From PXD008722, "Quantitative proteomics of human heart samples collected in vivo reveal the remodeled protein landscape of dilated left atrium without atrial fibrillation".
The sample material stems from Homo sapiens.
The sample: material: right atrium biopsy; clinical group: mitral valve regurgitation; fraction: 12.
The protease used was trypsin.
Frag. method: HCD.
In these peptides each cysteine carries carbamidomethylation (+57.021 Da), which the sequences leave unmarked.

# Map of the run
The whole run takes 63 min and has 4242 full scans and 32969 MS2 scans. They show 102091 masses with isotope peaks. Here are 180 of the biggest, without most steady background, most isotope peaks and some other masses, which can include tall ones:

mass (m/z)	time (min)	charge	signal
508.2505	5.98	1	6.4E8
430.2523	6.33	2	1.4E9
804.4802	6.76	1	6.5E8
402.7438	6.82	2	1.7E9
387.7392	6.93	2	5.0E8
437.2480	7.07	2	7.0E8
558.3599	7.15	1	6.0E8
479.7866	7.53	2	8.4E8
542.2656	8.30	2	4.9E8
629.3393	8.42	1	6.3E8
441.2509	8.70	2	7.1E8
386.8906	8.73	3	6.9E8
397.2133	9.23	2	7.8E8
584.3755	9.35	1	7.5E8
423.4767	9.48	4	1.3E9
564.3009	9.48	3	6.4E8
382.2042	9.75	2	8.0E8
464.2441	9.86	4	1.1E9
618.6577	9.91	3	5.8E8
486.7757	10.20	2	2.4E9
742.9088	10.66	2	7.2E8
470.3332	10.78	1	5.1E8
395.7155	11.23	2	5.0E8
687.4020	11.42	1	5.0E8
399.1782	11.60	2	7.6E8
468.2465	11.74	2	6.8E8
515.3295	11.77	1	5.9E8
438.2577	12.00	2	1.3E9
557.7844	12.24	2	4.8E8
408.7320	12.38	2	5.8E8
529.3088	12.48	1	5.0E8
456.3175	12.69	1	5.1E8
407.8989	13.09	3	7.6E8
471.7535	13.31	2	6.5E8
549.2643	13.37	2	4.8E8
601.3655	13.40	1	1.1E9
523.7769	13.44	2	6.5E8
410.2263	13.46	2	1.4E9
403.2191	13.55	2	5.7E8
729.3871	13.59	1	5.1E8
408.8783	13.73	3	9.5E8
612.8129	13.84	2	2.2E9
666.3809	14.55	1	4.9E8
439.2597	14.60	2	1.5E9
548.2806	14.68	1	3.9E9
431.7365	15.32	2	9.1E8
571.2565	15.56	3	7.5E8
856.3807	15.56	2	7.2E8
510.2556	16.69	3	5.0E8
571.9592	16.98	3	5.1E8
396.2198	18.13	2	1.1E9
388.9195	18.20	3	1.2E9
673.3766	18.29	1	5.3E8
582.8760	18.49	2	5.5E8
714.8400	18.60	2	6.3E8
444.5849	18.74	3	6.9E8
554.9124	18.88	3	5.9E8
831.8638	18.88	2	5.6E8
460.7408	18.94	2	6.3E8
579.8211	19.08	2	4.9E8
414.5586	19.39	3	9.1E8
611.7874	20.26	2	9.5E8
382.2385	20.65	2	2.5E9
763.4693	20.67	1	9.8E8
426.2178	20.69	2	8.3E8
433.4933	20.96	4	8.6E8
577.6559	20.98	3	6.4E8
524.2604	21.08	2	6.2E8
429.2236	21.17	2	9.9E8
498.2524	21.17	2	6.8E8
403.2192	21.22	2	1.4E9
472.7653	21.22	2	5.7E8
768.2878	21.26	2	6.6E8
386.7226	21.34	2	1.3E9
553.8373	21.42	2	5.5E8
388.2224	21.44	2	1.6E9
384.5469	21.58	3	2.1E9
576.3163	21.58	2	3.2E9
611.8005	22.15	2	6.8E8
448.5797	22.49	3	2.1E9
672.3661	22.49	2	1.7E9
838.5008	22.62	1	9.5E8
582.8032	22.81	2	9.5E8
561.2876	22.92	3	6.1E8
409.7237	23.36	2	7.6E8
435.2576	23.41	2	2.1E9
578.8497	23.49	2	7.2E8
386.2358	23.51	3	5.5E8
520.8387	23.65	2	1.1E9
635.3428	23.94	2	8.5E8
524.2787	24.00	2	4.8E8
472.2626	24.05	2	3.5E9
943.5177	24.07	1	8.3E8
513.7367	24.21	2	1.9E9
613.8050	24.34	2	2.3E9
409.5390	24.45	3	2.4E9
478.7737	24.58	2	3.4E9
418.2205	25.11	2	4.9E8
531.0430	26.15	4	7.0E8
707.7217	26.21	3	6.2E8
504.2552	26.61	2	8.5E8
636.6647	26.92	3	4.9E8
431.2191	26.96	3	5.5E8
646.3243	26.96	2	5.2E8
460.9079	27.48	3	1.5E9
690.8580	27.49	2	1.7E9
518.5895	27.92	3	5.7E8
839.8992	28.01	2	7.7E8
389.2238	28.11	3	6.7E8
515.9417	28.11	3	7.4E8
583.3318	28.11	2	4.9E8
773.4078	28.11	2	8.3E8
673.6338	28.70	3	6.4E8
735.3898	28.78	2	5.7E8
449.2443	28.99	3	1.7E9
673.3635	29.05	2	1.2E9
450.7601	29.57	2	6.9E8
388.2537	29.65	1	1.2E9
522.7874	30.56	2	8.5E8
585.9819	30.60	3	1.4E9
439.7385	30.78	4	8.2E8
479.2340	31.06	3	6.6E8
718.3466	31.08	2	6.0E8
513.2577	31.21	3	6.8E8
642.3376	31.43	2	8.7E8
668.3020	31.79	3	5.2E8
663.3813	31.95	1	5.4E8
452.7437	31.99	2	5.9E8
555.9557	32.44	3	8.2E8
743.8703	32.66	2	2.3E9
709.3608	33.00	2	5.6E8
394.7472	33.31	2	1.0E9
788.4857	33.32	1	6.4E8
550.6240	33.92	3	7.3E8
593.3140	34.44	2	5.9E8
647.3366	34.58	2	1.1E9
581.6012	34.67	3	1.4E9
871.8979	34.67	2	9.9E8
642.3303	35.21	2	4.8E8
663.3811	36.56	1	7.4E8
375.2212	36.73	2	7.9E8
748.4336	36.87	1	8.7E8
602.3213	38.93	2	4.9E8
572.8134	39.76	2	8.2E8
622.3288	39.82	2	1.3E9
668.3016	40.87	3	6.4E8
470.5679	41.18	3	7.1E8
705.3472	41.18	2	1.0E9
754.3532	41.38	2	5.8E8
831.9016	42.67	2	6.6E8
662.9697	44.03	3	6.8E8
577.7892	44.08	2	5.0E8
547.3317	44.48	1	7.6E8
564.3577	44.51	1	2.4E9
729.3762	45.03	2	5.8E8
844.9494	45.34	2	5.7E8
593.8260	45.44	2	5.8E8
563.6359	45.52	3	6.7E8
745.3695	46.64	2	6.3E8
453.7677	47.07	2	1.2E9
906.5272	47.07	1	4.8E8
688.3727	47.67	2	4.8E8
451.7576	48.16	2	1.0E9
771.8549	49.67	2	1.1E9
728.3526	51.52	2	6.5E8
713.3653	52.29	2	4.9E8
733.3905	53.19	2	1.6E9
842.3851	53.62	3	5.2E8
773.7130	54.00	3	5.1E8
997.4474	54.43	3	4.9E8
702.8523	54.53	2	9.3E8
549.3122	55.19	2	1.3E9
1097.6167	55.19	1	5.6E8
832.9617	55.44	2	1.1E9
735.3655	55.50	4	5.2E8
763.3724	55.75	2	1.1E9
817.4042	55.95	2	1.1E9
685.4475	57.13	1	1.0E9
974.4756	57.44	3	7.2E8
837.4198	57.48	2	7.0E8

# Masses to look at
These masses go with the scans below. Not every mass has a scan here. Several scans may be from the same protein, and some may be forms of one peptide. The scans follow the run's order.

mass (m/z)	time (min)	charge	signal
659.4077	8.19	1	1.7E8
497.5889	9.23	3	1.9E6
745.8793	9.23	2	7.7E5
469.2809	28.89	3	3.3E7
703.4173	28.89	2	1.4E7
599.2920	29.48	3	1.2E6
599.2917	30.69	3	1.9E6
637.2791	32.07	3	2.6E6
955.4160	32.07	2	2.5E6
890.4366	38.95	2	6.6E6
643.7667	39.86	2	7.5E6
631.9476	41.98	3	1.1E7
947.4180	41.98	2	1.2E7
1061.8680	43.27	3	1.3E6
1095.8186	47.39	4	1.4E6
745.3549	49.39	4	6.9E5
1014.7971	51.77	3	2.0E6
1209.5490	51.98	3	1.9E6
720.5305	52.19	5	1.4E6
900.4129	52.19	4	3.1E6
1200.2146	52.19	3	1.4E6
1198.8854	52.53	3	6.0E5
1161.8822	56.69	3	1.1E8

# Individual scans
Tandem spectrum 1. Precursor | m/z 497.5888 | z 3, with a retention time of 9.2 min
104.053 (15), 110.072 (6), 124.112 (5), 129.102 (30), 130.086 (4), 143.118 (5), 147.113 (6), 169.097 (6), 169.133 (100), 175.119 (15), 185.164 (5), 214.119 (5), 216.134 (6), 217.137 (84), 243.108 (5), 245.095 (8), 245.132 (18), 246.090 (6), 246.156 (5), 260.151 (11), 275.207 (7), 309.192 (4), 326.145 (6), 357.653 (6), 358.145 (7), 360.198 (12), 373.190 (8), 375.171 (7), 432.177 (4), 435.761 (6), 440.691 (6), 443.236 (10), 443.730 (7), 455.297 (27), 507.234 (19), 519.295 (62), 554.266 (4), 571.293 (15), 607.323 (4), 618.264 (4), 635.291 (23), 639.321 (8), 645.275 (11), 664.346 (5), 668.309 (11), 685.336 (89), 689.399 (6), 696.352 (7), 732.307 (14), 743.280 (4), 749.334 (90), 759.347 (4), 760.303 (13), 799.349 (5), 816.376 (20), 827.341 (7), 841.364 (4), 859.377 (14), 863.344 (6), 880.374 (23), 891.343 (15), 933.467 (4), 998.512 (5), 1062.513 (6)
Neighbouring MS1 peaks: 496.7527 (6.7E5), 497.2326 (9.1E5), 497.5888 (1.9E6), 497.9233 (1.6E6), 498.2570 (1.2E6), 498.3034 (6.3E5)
What it could be:
1. VNSKEEN[Deamidated]GIPM[Oxidation]KK: 0.95
Source protein: Inorganic pyrophosphatase 2, mitochondrial (PPA2, Q9H2U2)
Labelled peaks: 147.113 -> y1 | 275.207 -> y2 | 519.295 -> y4 | 260.151 -> y4++ | 689.399 -> y6 | 933.467 -> y8 | 1062.513 -> y9 | 639.321 -> y11++ | 214.119 -> b2 | 859.377 -> b8 | 129.102 -> y1-H2O | 130.086 -> y1-NH3 | 455.297 -> y4-CH4SO | 998.512 -> y9-CH4SO | 607.323 -> y11-CH4SO++ | 841.364 -> b8-H2O | 104.053 -> imm(M)

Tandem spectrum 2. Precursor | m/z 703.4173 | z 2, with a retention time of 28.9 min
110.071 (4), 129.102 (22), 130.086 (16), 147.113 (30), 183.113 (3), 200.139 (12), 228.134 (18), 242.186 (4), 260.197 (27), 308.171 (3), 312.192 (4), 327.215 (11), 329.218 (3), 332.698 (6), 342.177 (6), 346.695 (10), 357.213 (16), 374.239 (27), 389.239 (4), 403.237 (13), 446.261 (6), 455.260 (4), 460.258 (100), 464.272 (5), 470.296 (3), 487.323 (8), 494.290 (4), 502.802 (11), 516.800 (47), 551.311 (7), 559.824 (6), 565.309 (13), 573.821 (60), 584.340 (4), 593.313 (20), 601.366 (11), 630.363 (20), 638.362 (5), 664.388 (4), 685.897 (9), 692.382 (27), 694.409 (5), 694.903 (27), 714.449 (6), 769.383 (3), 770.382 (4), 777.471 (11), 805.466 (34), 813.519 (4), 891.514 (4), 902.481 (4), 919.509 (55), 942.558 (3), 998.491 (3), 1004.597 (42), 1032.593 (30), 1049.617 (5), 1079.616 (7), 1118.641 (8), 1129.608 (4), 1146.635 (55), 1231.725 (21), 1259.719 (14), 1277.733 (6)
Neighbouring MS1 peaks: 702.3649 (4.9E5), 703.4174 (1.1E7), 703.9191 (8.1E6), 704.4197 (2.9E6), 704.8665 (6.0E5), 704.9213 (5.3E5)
What it could be:
1. GIRHEVININLK: 0.99
Source protein: Glutathione S-transferase omega-1 (GSTO1, P78417)
Labelled peaks: 147.113 -> y1 | 260.197 -> y2 | 374.239 -> y3 | 487.323 -> y4 | 601.366 -> y5 | 714.449 -> y6 | 813.519 -> y7 | 942.558 -> y8 | 1079.616 -> y9 | 327.215 -> b3 | 464.272 -> b4 | 593.313 -> b5 | 692.382 -> b6 | 346.695 -> b6++ | 805.466 -> b7 | 403.237 -> b7++ | 919.509 -> b8 | 460.258 -> b8++ | 1032.593 -> b9 | 516.800 -> b9++ | 1146.635 -> b10 | 573.821 -> b10++ | 1259.719 -> b11 | 630.363 -> b11++ | 129.102 -> y1-H2O | 130.086 -> y1-NH3 | 242.186 -> y2-H2O | 357.213 -> y3-NH3 | 470.296 -> y4-NH3 | 584.340 -> y5-NH3 | 446.261 -> b4-H2O | 902.481 -> b8-NH3 | 1129.608 -> b10-NH3 | 565.309 -> b10-NH3++ | 664.388 -> a6 | 777.471 -> a7 | 891.514 -> a8 | 1004.597 -> a9 | 1118.641 -> a10 | 1231.725 -> a11 | 694.409 -> parent-H2O++ | 694.903 -> parent-NH3++ | 200.139 -> int(IN-CO) | 228.134 -> int(IN) | 342.177 -> int(NIN) | 455.260 -> int(ININ) | 110.071 -> imm(H)

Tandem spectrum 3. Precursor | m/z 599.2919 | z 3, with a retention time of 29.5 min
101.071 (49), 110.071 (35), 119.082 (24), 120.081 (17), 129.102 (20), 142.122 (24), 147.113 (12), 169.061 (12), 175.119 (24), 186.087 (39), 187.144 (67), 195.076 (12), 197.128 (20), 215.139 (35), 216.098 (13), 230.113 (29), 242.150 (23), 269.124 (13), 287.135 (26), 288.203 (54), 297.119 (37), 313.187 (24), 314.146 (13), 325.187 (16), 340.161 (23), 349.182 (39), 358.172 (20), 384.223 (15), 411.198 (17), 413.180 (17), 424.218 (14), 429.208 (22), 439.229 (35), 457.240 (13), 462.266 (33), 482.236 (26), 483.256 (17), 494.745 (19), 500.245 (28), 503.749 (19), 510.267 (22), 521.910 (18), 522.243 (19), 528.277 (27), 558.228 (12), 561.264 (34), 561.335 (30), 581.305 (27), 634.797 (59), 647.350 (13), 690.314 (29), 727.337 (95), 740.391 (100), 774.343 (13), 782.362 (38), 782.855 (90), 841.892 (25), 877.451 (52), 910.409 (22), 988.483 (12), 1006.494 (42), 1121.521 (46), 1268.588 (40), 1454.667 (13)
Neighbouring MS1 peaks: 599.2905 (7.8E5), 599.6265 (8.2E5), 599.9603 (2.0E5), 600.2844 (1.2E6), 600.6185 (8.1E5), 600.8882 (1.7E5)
What it could be: no confident match

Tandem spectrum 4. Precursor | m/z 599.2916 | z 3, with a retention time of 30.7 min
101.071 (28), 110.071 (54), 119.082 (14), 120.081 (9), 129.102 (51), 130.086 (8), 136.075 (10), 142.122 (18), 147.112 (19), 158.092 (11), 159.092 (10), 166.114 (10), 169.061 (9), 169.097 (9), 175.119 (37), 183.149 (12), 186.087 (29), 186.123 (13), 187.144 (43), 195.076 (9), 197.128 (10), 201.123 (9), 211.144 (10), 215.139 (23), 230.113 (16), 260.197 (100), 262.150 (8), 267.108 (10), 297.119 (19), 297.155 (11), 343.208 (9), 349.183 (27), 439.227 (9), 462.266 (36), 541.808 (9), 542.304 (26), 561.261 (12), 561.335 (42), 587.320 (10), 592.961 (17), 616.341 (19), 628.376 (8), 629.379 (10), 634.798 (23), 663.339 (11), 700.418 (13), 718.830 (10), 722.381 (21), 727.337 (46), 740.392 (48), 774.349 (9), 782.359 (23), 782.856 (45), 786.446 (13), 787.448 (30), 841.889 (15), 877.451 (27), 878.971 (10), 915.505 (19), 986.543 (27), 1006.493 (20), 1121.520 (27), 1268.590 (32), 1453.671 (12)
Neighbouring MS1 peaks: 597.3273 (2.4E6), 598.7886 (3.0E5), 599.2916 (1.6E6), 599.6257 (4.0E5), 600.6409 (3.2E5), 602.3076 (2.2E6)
What it could be: no reliable match

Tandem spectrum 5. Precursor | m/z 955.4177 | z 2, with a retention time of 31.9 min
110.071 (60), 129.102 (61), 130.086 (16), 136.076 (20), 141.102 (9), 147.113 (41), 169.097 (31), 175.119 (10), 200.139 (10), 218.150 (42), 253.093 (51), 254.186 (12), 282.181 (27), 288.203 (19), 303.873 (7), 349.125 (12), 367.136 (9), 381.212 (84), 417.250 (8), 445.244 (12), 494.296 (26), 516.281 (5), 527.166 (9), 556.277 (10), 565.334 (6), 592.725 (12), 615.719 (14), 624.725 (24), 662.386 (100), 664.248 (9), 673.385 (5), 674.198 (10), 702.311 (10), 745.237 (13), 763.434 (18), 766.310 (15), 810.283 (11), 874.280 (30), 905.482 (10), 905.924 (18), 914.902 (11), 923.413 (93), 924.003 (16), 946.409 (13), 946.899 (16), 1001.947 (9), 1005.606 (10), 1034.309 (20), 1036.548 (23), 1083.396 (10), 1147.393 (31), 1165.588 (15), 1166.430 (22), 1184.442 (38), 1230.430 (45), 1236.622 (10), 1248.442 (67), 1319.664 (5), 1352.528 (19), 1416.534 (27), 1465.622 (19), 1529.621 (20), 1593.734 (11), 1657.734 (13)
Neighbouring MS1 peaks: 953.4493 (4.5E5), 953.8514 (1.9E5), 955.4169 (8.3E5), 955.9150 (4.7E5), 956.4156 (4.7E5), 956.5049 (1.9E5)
What it could be:
1. HN[Deamidated]NCM[Oxidation]AECLTPAIYAK: 0.98
Source protein: Creatine kinase S-type, mitochondrial (CKMT2, P17540)
Labelled peaks: 147.113 -> y1 | 218.150 -> y2 | 381.212 -> y3 | 494.296 -> y4 | 565.334 -> y5 | 662.386 -> y6 | 763.434 -> y7 | 1036.548 -> y9 | 1165.588 -> y10 | 1236.622 -> y11 | 1657.734 -> y14 | 253.093 -> b2 | 367.136 -> b3 | 527.166 -> b4 | 674.198 -> b5 | 745.237 -> b6 | 874.280 -> b7 | 1034.309 -> b8 | 1147.393 -> b9 | 1248.442 -> b10 | 624.725 -> b10++ | 1416.534 -> b12 | 1529.621 -> b13 | 129.102 -> y1-H2O | 130.086 -> y1-NH3 | 200.139 -> y2-H2O | 1319.664 -> y12-CH4SO | 1593.734 -> y14-CH4SO | 349.125 -> b3-H2O | 810.283 -> b7-CH4SO | 1083.396 -> b9-CH4SO | 1184.442 -> b10-CH4SO | 1230.430 -> b10-H2O | 615.719 -> b10-H2O++ | 664.248 -> b11-H2O++ | 1352.528 -> b12-CH4SO | 1465.622 -> b13-CH4SO | 923.413 -> parent-CH4SO++ | 946.409 -> parent-H2O++ | 946.899 -> parent-NH3++ | 141.102 -> int(PA-CO) | 169.097 -> int(PA) | 282.181 -> int(PAI) | 445.244 -> int(PAIY) | 516.281 -> int(PAIYA) | 110.071 -> imm(H) | 136.076 -> imm(Y)

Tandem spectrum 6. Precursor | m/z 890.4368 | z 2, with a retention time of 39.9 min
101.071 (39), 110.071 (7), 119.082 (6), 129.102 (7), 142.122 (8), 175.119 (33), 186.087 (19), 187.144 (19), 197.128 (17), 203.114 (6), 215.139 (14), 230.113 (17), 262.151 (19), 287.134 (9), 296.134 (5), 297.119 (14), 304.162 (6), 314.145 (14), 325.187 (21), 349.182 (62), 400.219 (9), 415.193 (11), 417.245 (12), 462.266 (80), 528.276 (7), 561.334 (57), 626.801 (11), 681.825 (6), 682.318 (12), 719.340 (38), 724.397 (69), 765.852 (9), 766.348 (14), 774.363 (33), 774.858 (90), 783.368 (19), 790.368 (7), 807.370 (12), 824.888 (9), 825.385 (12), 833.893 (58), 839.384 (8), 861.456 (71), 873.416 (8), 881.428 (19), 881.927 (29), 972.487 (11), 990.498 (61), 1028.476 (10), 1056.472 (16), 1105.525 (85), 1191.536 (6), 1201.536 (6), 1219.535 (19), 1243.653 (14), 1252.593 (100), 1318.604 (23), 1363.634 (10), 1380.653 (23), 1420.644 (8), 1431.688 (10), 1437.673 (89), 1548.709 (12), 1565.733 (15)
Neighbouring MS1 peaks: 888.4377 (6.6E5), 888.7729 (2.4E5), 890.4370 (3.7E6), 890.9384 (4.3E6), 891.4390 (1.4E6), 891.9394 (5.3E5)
What it could be:
1. ITQGQFDEHYVLSSR: 0.99
Source protein: Creatine kinase S-type, mitochondrial (CKMT2, P17540)
Labelled peaks: 175.119 -> y1 | 262.151 -> y2 | 349.182 -> y3 | 462.266 -> y4 | 561.334 -> y5 | 724.397 -> y6 | 861.456 -> y7 | 990.498 -> y8 | 1105.525 -> y9 | 1252.593 -> y10 | 626.801 -> y10++ | 1380.653 -> y11 | 1437.673 -> y12 | 719.340 -> y12++ | 1565.733 -> y13 | 783.368 -> y13++ | 833.893 -> y14++ | 215.139 -> b2 | 400.219 -> b4 | 528.276 -> b5 | 790.368 -> b7 | 1056.472 -> b9 | 1219.535 -> b10 | 1318.604 -> b11 | 1431.688 -> b12 | 972.487 -> y8-H2O | 1363.634 -> y11-NH3 | 681.825 -> y11-H2O++ | 682.318 -> y11-NH3++ | 1420.644 -> y12-NH3 | 1548.709 -> y13-NH3 | 774.363 -> y13-H2O++ | 774.858 -> y13-NH3++ | 824.888 -> y14-H2O++ | 825.385 -> y14-NH3++ | 197.128 -> b2-H2O | 325.187 -> b3-H2O | 187.144 -> a2 | 1028.476 -> a9 | 1191.536 -> a10 | 881.428 -> parent-H2O++ | 881.927 -> parent-NH3++ | 186.087 -> int(QG) | 230.113 -> int(TQ) | 287.134 -> int(TQG) | 314.145 -> int(QGQ) | 415.193 -> int(TQGQ) | 101.071 -> imm(Q) | 110.071 -> imm(H)

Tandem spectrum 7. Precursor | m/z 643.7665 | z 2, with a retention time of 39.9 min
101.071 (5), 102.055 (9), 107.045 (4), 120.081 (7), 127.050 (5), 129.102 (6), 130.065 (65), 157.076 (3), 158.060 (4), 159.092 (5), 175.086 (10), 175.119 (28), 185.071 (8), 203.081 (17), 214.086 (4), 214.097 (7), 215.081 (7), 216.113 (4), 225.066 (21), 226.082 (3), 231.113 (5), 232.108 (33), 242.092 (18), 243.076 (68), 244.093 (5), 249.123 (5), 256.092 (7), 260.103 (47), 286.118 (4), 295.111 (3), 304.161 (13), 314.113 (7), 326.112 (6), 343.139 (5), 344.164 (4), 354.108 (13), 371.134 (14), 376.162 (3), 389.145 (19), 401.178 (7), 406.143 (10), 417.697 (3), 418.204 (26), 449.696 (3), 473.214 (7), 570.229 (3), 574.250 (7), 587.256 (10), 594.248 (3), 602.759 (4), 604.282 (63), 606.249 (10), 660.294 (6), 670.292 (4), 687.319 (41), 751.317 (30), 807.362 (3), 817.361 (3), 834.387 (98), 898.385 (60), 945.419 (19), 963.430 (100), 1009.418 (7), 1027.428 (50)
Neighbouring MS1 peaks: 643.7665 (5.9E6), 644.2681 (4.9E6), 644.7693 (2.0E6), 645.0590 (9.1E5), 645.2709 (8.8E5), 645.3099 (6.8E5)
What it could be:
1. GW[Oxidation]EFM[Oxidation]WNER: 0.75
2. anything else: 0.25
Source protein: Creatine kinase S-type, mitochondrial (CKMT2, P17540) (or a close relative), if the peptide is right
Labelled peaks: 175.119 -> y1 | 304.161 -> y2 | 418.204 -> y3 | 604.282 -> y4 | 751.317 -> y5 | 376.162 -> y5++ | 898.385 -> y6 | 449.696 -> y6++ | 1027.428 -> y7 | 260.103 -> b2 | 389.145 -> b3 | 401.178 -> y3-NH3 | 587.256 -> y4-NH3 | 687.319 -> y5-CH4SO | 344.164 -> y5-CH4SO++ | 834.387 -> y6-CH4SO | 417.697 -> y6-CH4SO++ | 963.430 -> y7-CH4SO | 1009.418 -> y7-H2O | 606.249 -> y8-H2O++ | 242.092 -> b2-H2O | 371.134 -> b3-H2O | 232.108 -> a2 | 226.082 -> int(NE-H2O) | 244.093 -> int(NE) | 295.111 -> int(FM[Oxidation]) | 102.055 -> imm(E) | 120.081 -> imm(F) | 159.092 -> imm(W)

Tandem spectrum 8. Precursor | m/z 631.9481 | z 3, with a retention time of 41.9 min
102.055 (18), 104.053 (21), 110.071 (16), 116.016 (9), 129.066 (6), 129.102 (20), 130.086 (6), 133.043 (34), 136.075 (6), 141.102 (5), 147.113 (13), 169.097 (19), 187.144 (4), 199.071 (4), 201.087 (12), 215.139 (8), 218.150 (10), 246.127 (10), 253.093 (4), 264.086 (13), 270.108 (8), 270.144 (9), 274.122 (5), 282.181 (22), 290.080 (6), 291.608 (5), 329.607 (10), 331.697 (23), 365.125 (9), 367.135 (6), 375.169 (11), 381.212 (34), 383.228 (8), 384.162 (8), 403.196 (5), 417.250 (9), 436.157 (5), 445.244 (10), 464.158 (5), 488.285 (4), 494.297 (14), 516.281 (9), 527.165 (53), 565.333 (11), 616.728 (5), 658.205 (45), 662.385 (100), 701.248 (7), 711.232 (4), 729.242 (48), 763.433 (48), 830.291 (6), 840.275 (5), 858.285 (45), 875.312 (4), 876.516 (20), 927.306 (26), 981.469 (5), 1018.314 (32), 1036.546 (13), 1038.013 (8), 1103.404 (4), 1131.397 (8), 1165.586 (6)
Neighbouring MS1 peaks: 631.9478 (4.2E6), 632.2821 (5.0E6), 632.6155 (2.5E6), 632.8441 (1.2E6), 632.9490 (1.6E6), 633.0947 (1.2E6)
Compared with scan 5, this peptide measures about 16.00 Da lighter. The peaks in common include scan 5's y2, y3, y4, y5, y6, y7, y9 and y10. Moved by the same mass: scan 5's b5 to 658.205, b6 to 729.242, b7 to 858.285, b8 to 1018.314, b9 to 1131.397.
What it could be:
1. HN[Deamidated]NCMAECLTPAIYAK: 0.85
2. HNN[Deamidated]CMAECLTPAIYAK: 0.10
Localization is not certain.
Source protein: Creatine kinase S-type, mitochondrial (CKMT2, P17540)
Labelled peaks, assuming the first: 147.113 -> y1 | 218.150 -> y2 | 381.212 -> y3 | 494.297 -> y4 | 565.333 -> y5 | 662.385 -> y6 | 331.697 -> y6++ | 763.433 -> y7 | 876.516 -> y8 | 1036.546 -> y9 | 1165.586 -> y10 | 253.093 -> b2 | 367.135 -> b3 | 527.165 -> b4 | 264.086 -> b4++ | 658.205 -> b5 | 329.607 -> b5++ | 729.242 -> b6 | 365.125 -> b6++ | 858.285 -> b7 | 1018.314 -> b8 | 1131.397 -> b9 | 616.728 -> b10++ | 129.102 -> y1-H2O | 130.086 -> y1-NH3 | 711.232 -> b6-H2O | 840.275 -> b7-H2O | 701.248 -> a6 | 830.291 -> a7 | 1103.404 -> a9 | 141.102 -> int(PA-CO) | 169.097 -> int(PA) | 187.144 -> int(LT-CO) | 201.087 -> int(AE) | 215.139 -> int(LT) | 246.127 -> int(CL-CO) | 270.144 -> int(TPA) | 274.122 -> int(CL) | 282.181 -> int(PAI) | 290.080 -> int(EC) | 375.169 -> int(CLT) | 383.228 -> int(LTPA) | 445.244 -> int(PAIY) | 516.281 -> int(PAIYA) | 102.055 -> imm(E) | 104.053 -> imm(M) | 110.071 -> imm(H) | 133.043 -> imm(C(cam)) | 136.075 -> imm(Y)

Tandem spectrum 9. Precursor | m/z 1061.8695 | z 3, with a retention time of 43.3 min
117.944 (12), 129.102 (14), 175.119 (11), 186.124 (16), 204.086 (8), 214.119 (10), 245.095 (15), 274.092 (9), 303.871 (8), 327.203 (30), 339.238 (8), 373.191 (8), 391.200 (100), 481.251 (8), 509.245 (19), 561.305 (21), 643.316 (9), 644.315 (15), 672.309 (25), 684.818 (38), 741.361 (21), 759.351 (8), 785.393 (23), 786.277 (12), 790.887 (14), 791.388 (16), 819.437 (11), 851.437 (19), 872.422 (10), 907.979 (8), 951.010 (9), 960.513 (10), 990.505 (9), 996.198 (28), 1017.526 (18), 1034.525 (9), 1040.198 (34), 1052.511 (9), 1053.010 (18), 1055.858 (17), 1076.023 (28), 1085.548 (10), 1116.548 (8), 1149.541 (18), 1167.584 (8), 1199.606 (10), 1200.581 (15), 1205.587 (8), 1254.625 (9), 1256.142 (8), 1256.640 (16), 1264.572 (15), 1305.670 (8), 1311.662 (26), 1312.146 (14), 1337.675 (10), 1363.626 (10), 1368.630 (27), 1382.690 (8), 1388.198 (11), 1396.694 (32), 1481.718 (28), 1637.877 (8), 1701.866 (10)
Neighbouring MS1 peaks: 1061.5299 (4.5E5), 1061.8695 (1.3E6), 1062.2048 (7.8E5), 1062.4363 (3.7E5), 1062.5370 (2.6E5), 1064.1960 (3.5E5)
What it could be:
1. NVTGHYISPFHDIPLKVNSKEEN[Deamidated]GIPM[Oxidation]K picked at isotope +2: 0.85
2. anything else: 0.15
Source protein: Inorganic pyrophosphatase 2, mitochondrial (PPA2, Q9H2U2)
Labelled peaks: 391.200 -> y3 | 561.305 -> y5 | 1149.541 -> y10 | 214.119 -> b2 | 509.245 -> b5 | 672.309 -> b6 | 785.393 -> b7 | 872.422 -> b8 | 1116.548 -> b10 | 1368.630 -> b12 | 684.818 -> b12++ | 1481.718 -> b13 | 741.361 -> b13++ | 129.102 -> y1-H2O | 327.203 -> y3-CH4SO | 373.191 -> y3-H2O | 1085.548 -> y10-CH4SO | 1396.694 -> y24-H2O++ | 951.010 -> b17-H2O++ | 186.124 -> a2 | 481.251 -> a5 | 644.315 -> a6 | 339.238 -> int(PLK)

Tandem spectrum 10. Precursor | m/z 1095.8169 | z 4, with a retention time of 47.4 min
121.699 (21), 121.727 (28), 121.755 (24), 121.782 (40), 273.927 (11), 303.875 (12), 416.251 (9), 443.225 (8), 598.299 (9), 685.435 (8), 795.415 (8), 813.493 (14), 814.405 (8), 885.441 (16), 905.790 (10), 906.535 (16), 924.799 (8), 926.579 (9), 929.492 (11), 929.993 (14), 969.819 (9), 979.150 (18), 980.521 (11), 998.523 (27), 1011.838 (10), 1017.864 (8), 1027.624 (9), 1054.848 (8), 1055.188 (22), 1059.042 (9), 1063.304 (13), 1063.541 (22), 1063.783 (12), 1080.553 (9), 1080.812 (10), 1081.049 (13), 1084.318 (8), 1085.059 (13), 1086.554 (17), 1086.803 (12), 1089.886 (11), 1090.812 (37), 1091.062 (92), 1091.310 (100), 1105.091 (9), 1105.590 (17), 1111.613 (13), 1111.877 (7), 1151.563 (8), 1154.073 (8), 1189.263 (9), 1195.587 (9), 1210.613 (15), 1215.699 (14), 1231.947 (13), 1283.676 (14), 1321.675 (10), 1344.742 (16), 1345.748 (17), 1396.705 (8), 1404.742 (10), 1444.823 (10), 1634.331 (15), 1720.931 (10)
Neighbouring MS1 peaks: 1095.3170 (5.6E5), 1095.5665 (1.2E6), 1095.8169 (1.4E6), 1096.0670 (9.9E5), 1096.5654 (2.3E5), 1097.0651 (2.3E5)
What it could be:
1. RPSSGISEALISENENKN[Deamidated]LEHLTHGGYVESTTLQIRPATK picked at isotope +2: 0.55
2. RPSSGISEALISENEN[Deamidated]KNLEHLTHGGYVESTTLQIRPATK picked at isotope +2: 0.20
3. RPSSGISEALISEN[Deamidated]ENKNLEHLTHGGYVESTTLQIRPATK picked at isotope +2: 0.05
4. RPSSGISEALISENENKNLEHLTHGGYVESTTLQIRPATK picked at isotope +3: 0.05
The extra dalton could be deamidation or an isotope peak.
Source protein: Synaptopodin-2 (SYNPO2, Q9UMS6)
Labelled peaks, assuming the first: 416.251 -> y4 | 685.435 -> y6 | 813.493 -> y7 | 926.579 -> y8 | 1027.624 -> y9 | 1215.699 -> y11 | 1344.742 -> y12 | 1720.931 -> y16 | 929.492 -> y17++ | 1105.091 -> y20++ | 1283.676 -> y23++ | 1404.742 -> y25++ | 1017.864 -> y27+++ | 1634.331 -> y29++ | 1089.886 -> y29+++ | 814.405 -> b8 | 885.441 -> b9 | 443.225 -> b9++ | 998.523 -> b10 | 1111.613 -> b11 | 1154.073 -> b21++ | 1210.613 -> b22++ | 905.790 -> b25+++ | 924.799 -> b26+++ | 979.150 -> b27+++ | 1055.188 -> b29+++ | 1151.563 -> b32+++ | 1189.263 -> b33+++ | 1231.947 -> b34+++ | 1321.675 -> b36+++ | 795.415 -> y14-NH3++ | 980.521 -> b10-H2O | 1090.812 -> parent-H2O++++ | 1091.062 -> parent-NH3++++ | 929.993 -> y17++ isotope | 1091.310 -> parent-NH3++++ isotope | 1105.590 -> y20++ isotope | 1345.748 -> y12 isotope

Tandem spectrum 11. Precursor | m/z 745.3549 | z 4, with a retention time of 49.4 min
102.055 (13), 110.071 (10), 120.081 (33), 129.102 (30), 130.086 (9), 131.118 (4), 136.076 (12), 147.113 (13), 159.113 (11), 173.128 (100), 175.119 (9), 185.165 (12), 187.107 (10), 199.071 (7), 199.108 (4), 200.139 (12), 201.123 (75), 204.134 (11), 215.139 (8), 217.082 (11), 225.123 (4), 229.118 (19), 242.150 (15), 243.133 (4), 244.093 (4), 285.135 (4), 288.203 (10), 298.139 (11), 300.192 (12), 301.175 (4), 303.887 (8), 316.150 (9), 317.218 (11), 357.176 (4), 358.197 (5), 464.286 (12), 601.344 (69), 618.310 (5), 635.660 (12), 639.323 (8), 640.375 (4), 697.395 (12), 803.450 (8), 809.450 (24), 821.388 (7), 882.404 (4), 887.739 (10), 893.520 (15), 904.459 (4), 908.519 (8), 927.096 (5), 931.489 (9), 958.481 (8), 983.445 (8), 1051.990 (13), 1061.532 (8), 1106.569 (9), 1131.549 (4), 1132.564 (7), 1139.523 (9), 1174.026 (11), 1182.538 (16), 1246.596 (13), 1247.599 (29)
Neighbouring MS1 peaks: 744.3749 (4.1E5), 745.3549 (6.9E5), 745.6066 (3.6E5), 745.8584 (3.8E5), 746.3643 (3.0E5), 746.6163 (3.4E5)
What it could be:
1. SLVESVSSSPNKESNEEEQVW[Dioxidation]HFLGK: 0.35
2. anything else: 0.65
Source protein: Inorganic pyrophosphatase 2, mitochondrial (PPA2, Q9H2U2), if the peptide is right
Labelled peaks: 147.113 -> y1 | 204.134 -> y2 | 317.218 -> y3 | 159.113 -> y3++ | 464.286 -> y4 | 601.344 -> y5 | 301.175 -> y5++ | 882.404 -> y14++ | 1051.990 -> y17++ | 1182.538 -> y20++ | 201.123 -> b2 | 300.192 -> b3 | 129.102 -> y1-H2O | 130.086 -> y1-NH3 | 187.107 -> y2-NH3 | 1174.026 -> y20-NH3++ | 173.128 -> a2 | 199.071 -> int(ES-H2O) | 217.082 -> int(ES) | 229.118 -> int(VE) | 244.093 -> int(NE) | 285.135 -> int(HF) | 298.139 -> int(VES-H2O) | 316.150 -> int(VES) | 357.176 -> int(EQV) | 102.055 -> imm(E) | 110.071 -> imm(H) | 120.081 -> imm(F)

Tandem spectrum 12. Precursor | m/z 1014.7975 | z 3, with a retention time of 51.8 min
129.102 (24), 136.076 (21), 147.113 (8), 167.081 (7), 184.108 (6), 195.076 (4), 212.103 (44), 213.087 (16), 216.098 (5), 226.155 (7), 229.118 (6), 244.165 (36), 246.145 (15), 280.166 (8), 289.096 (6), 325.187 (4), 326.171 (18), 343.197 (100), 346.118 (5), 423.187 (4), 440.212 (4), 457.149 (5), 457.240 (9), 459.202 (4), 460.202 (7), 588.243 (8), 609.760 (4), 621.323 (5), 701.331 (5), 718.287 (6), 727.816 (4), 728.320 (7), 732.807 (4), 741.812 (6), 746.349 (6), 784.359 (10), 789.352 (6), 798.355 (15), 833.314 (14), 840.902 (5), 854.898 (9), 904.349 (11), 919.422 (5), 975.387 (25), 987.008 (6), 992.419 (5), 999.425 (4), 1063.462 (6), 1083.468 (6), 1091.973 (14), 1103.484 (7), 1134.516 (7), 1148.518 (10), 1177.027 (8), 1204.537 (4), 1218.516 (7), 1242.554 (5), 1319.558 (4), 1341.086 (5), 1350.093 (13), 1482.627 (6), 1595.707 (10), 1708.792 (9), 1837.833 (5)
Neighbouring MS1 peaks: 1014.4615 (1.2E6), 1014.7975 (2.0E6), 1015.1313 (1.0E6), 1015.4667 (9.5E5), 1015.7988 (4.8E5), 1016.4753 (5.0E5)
What it could be: none found

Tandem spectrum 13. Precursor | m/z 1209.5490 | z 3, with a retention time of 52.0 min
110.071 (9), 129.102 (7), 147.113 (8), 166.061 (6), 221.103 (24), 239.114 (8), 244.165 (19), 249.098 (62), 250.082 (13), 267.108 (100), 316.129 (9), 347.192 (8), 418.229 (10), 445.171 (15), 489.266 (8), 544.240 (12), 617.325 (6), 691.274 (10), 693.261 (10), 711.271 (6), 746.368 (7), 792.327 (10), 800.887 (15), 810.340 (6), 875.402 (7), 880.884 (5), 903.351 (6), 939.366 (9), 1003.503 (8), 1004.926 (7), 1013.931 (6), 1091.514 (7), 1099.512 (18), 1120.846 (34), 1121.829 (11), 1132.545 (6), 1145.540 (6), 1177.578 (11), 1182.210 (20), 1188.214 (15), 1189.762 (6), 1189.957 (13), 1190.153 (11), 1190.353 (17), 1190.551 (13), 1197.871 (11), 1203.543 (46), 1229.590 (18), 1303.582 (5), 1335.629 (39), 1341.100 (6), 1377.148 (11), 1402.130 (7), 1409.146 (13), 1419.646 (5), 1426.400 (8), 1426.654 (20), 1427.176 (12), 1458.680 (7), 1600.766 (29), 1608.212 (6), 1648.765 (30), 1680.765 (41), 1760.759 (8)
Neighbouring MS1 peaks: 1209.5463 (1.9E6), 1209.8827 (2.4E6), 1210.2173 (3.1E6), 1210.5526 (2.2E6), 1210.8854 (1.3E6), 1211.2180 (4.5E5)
What it could be:
1. EHPW[Dioxidation]EVM[Oxidation]PDLYFYRDPEEIEKEEQAAAEK: 0.85
2. anything else: 0.15
Source protein: Small ribosomal subunit protein uS2B (RPSA2, A0A8I5KQE6) (or a close relative)
Labelled peaks: 147.113 -> y1 | 347.192 -> y3 | 418.229 -> y4 | 489.266 -> y5 | 617.325 -> y6 | 746.368 -> y7 | 875.402 -> y8 | 1003.503 -> y9 | 1132.545 -> y10 | 1600.766 -> y14 | 800.887 -> y14++ | 1091.514 -> y18++ | 1229.590 -> y20++ | 1335.629 -> y22++ | 1409.146 -> y23++ | 1458.680 -> y24++ | 1680.765 -> y27++ | 1120.846 -> y27+++ | 267.108 -> b2 | 711.271 -> b5 | 810.340 -> b6 | 1013.931 -> b15++ | 129.102 -> y1-H2O | 1377.148 -> y23-CH4SO++ | 1648.765 -> y27-CH4SO++ | 249.098 -> b2-H2O | 693.261 -> b5-H2O | 792.327 -> b6-H2O | 939.366 -> b7-H2O | 1004.926 -> b15-H2O++ | 239.114 -> a2 | 1188.214 -> parent-CH4SO+++ | 1203.543 -> parent-H2O+++ | 316.129 -> int(PW[Dioxidation]) | 445.171 -> int(PW[Dioxidation]E) | 544.240 -> int(PW[Dioxidation]EV) | 691.274 -> int(PW[Dioxidation]EVM[Oxidation]) | 110.071 -> imm(H)

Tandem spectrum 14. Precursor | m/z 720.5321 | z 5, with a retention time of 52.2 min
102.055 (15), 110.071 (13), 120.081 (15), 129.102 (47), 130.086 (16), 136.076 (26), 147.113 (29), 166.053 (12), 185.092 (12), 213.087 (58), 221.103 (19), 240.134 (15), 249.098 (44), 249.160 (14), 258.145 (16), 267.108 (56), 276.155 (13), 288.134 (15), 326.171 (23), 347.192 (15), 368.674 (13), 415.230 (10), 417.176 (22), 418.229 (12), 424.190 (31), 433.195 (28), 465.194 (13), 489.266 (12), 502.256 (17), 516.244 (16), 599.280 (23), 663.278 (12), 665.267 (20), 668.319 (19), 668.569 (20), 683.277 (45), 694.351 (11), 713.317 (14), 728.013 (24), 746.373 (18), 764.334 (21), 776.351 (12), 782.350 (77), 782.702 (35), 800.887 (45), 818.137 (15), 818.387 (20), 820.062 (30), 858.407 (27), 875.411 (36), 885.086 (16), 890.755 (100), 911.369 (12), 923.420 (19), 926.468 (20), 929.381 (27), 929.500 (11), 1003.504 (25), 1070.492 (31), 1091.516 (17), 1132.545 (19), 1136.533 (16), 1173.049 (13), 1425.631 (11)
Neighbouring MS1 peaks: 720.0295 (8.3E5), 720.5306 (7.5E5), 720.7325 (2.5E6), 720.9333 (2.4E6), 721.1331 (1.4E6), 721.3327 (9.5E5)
Relative to scan 13, this peptide measures about 28.00 Da lighter. Recurring here: that scan's y4, y5, y7, y8, y9, y10, y14++ and y18++. Moved by the same mass: scan 13's b5 to 683.277, b6 to 782.350.
What it could be:
1. EHPW[Trp->Kynurenin]EVM[Oxidation]PDLYFYRDPEEIEKEEQAAAEK: 0.85
2. anything else: 0.15
Source protein: Small ribosomal subunit protein uS2B (RPSA2, A0A8I5KQE6) (or a close relative)
Labelled peaks: 147.113 -> y1 | 276.155 -> y2 | 347.192 -> y3 | 418.229 -> y4 | 489.266 -> y5 | 746.373 -> y7 | 875.411 -> y8 | 1003.504 -> y9 | 502.256 -> y9++ | 1132.545 -> y10 | 800.887 -> y14++ | 858.407 -> y15++ | 1091.516 -> y18++ | 728.013 -> y18+++ | 1173.049 -> y19++ | 820.062 -> y20+++ | 890.755 -> y22+++ | 267.108 -> b2 | 683.277 -> b5 | 782.350 -> b6 | 929.381 -> b7 | 465.194 -> b7++ | 129.102 -> y1-H2O | 130.086 -> y1-NH3 | 258.145 -> y2-H2O | 249.098 -> b2-H2O | 665.267 -> b5-H2O | 764.334 -> b6-H2O | 911.369 -> b7-H2O | 102.055 -> a1 | 185.092 -> int(PD-CO) | 213.087 -> int(PD) | 288.134 -> int(PW[Trp->Kynurenin]) | 326.171 -> int(PDL) | 417.176 -> int(PW[Trp->Kynurenin]E) | 516.244 -> int(PW[Trp->Kynurenin]EV) | 663.278 -> int(PW[Trp->Kynurenin]EVM[Oxidation]) | 110.071 -> imm(H) | 120.081 -> imm(F) | 136.076 -> imm(Y)

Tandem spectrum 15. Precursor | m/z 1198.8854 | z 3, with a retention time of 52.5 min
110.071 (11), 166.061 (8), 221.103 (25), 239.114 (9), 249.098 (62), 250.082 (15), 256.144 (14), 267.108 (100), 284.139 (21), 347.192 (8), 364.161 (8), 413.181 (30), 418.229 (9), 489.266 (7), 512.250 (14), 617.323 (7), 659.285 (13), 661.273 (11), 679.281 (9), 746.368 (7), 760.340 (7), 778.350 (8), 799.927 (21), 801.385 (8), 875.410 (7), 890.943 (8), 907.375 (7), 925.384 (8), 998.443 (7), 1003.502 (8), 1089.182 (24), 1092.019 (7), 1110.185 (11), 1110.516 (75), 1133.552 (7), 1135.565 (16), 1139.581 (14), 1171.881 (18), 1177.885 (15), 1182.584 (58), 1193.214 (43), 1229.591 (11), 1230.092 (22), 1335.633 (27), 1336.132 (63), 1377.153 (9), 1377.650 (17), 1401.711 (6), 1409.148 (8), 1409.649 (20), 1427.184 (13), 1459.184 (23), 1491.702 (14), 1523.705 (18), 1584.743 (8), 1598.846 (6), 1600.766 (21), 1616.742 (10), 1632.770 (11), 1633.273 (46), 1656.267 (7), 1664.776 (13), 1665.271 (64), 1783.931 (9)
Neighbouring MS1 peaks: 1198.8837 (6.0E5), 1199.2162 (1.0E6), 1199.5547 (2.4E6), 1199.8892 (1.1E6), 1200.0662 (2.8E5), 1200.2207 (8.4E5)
Against scan 14, the neutral mass is about 3.99 Da lighter. The peaks in common include that scan's b2, y3, y4, y5, y7, y8 and y9. Shifted by that mass: scan 14's b5 to 679.281, b6 to 778.350, b7 to 925.384.
What it could be:
1. EHPWEVM[Oxidation]PDLYFYRDPEEIEKEEQAAAEK: 0.99
Source protein: Small ribosomal subunit protein uS2B (RPSA2, A0A8I5KQE6) (or a close relative)
Labelled peaks: 347.192 -> y3 | 418.229 -> y4 | 489.266 -> y5 | 617.323 -> y6 | 746.368 -> y7 | 875.410 -> y8 | 1003.502 -> y9 | 1600.766 -> y14 | 1229.591 -> y20++ | 1335.633 -> y22++ | 1409.148 -> y23++ | 1664.776 -> y27++ | 1110.185 -> y27+++ | 267.108 -> b2 | 364.161 -> b3 | 679.281 -> b5 | 778.350 -> b6 | 925.384 -> b7 | 1377.153 -> y23-CH4SO++ | 1632.770 -> y27-CH4SO++ | 1656.267 -> y27-NH3++ | 249.098 -> b2-H2O | 661.273 -> b5-H2O | 760.340 -> b6-H2O | 907.375 -> b7-H2O | 239.114 -> a2 | 1193.214 -> parent-NH3+++ | 413.181 -> int(PWE) | 512.250 -> int(PWEV) | 659.285 -> int(PWEVM[Oxidation]) | 110.071 -> imm(H) | 1230.092 -> y20++ isotope | 1336.132 -> y22++ isotope | 1377.650 -> y23-CH4SO++ isotope | 1409.649 -> y23++ isotope

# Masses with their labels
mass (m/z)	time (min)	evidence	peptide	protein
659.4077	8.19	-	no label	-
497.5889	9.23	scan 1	VNSKEEN[Deamidated]GIPM[Oxidation]KK	PPA2
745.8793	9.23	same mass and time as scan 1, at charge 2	VNSKEEN[Deamidated]GIPM[Oxidation]KK	PPA2
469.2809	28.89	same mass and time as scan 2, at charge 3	GIRHEVININLK	GSTO1
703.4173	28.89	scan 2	GIRHEVININLK	GSTO1
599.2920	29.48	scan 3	no label	-
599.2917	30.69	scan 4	no label	-
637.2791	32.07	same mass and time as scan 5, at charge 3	HN[Deamidated]NCM[Oxidation]AECLTPAIYAK	CKMT2
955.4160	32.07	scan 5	HN[Deamidated]NCM[Oxidation]AECLTPAIYAK	CKMT2
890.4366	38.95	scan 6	ITQGQFDEHYVLSSR	CKMT2
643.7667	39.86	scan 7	GW[Oxidation]EFM[Oxidation]WNER (uncertain)	CKMT2 (or a close relative), if the peptide is right
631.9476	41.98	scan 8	HN[Deamidated]NCMAECLTPAIYAK (site uncertain)	CKMT2
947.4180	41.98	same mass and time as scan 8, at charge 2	HN[Deamidated]NCMAECLTPAIYAK (site uncertain)	CKMT2
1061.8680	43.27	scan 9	NVTGHYISPFHDIPLKVNSKEEN[Deamidated]GIPM[Oxidation]K picked at isotope +2	PPA2
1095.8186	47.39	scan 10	RPSSGISEALISENENKN[Deamidated]LEHLTHGGYVESTTLQIRPATK picked at isotope +2 (uncertain)	SYNPO2
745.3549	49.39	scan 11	SLVESVSSSPNKESNEEEQVW[Dioxidation]HFLGK (only a guess)	PPA2, if the peptide is right
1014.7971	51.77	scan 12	no label	-
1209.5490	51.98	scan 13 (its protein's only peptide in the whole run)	EHPW[Dioxidation]EVM[Oxidation]PDLYFYRDPEEIEKEEQAAAEK	RPSA2 (or a close relative) (rests on one peptide)
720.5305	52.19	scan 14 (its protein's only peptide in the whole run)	EHPW[Trp->Kynurenin]EVM[Oxidation]PDLYFYRDPEEIEKEEQAAAEK	RPSA2 (or a close relative) (rests on one peptide)
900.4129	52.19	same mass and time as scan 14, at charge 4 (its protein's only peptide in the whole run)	EHPW[Trp->Kynurenin]EVM[Oxidation]PDLYFYRDPEEIEKEEQAAAEK	RPSA2 (or a close relative) (rests on one peptide)
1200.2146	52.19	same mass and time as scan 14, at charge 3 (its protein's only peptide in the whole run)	EHPW[Trp->Kynurenin]EVM[Oxidation]PDLYFYRDPEEIEKEEQAAAEK	RPSA2 (or a close relative) (rests on one peptide)
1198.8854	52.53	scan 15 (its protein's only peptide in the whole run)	EHPWEVM[Oxidation]PDLYFYRDPEEIEKEEQAAAEK	RPSA2 (or a close relative) (rests on one peptide)
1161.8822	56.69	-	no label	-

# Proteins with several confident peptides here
- Scans 1 and 9: 2 peptides of Inorganic pyrophosphatase 2, mitochondrial (PPA2, Q9H2U2). These scans cover residues 54-82 of its 334 residues. Scan 11 may belong here too.
- Scans 5, 6 and 8: 2 peptides of Creatine kinase S-type, mitochondrial (CKMT2, P17540). These scans cover residues 60-75 and 150-164 of its 419 residues. Scan 7 may belong here too.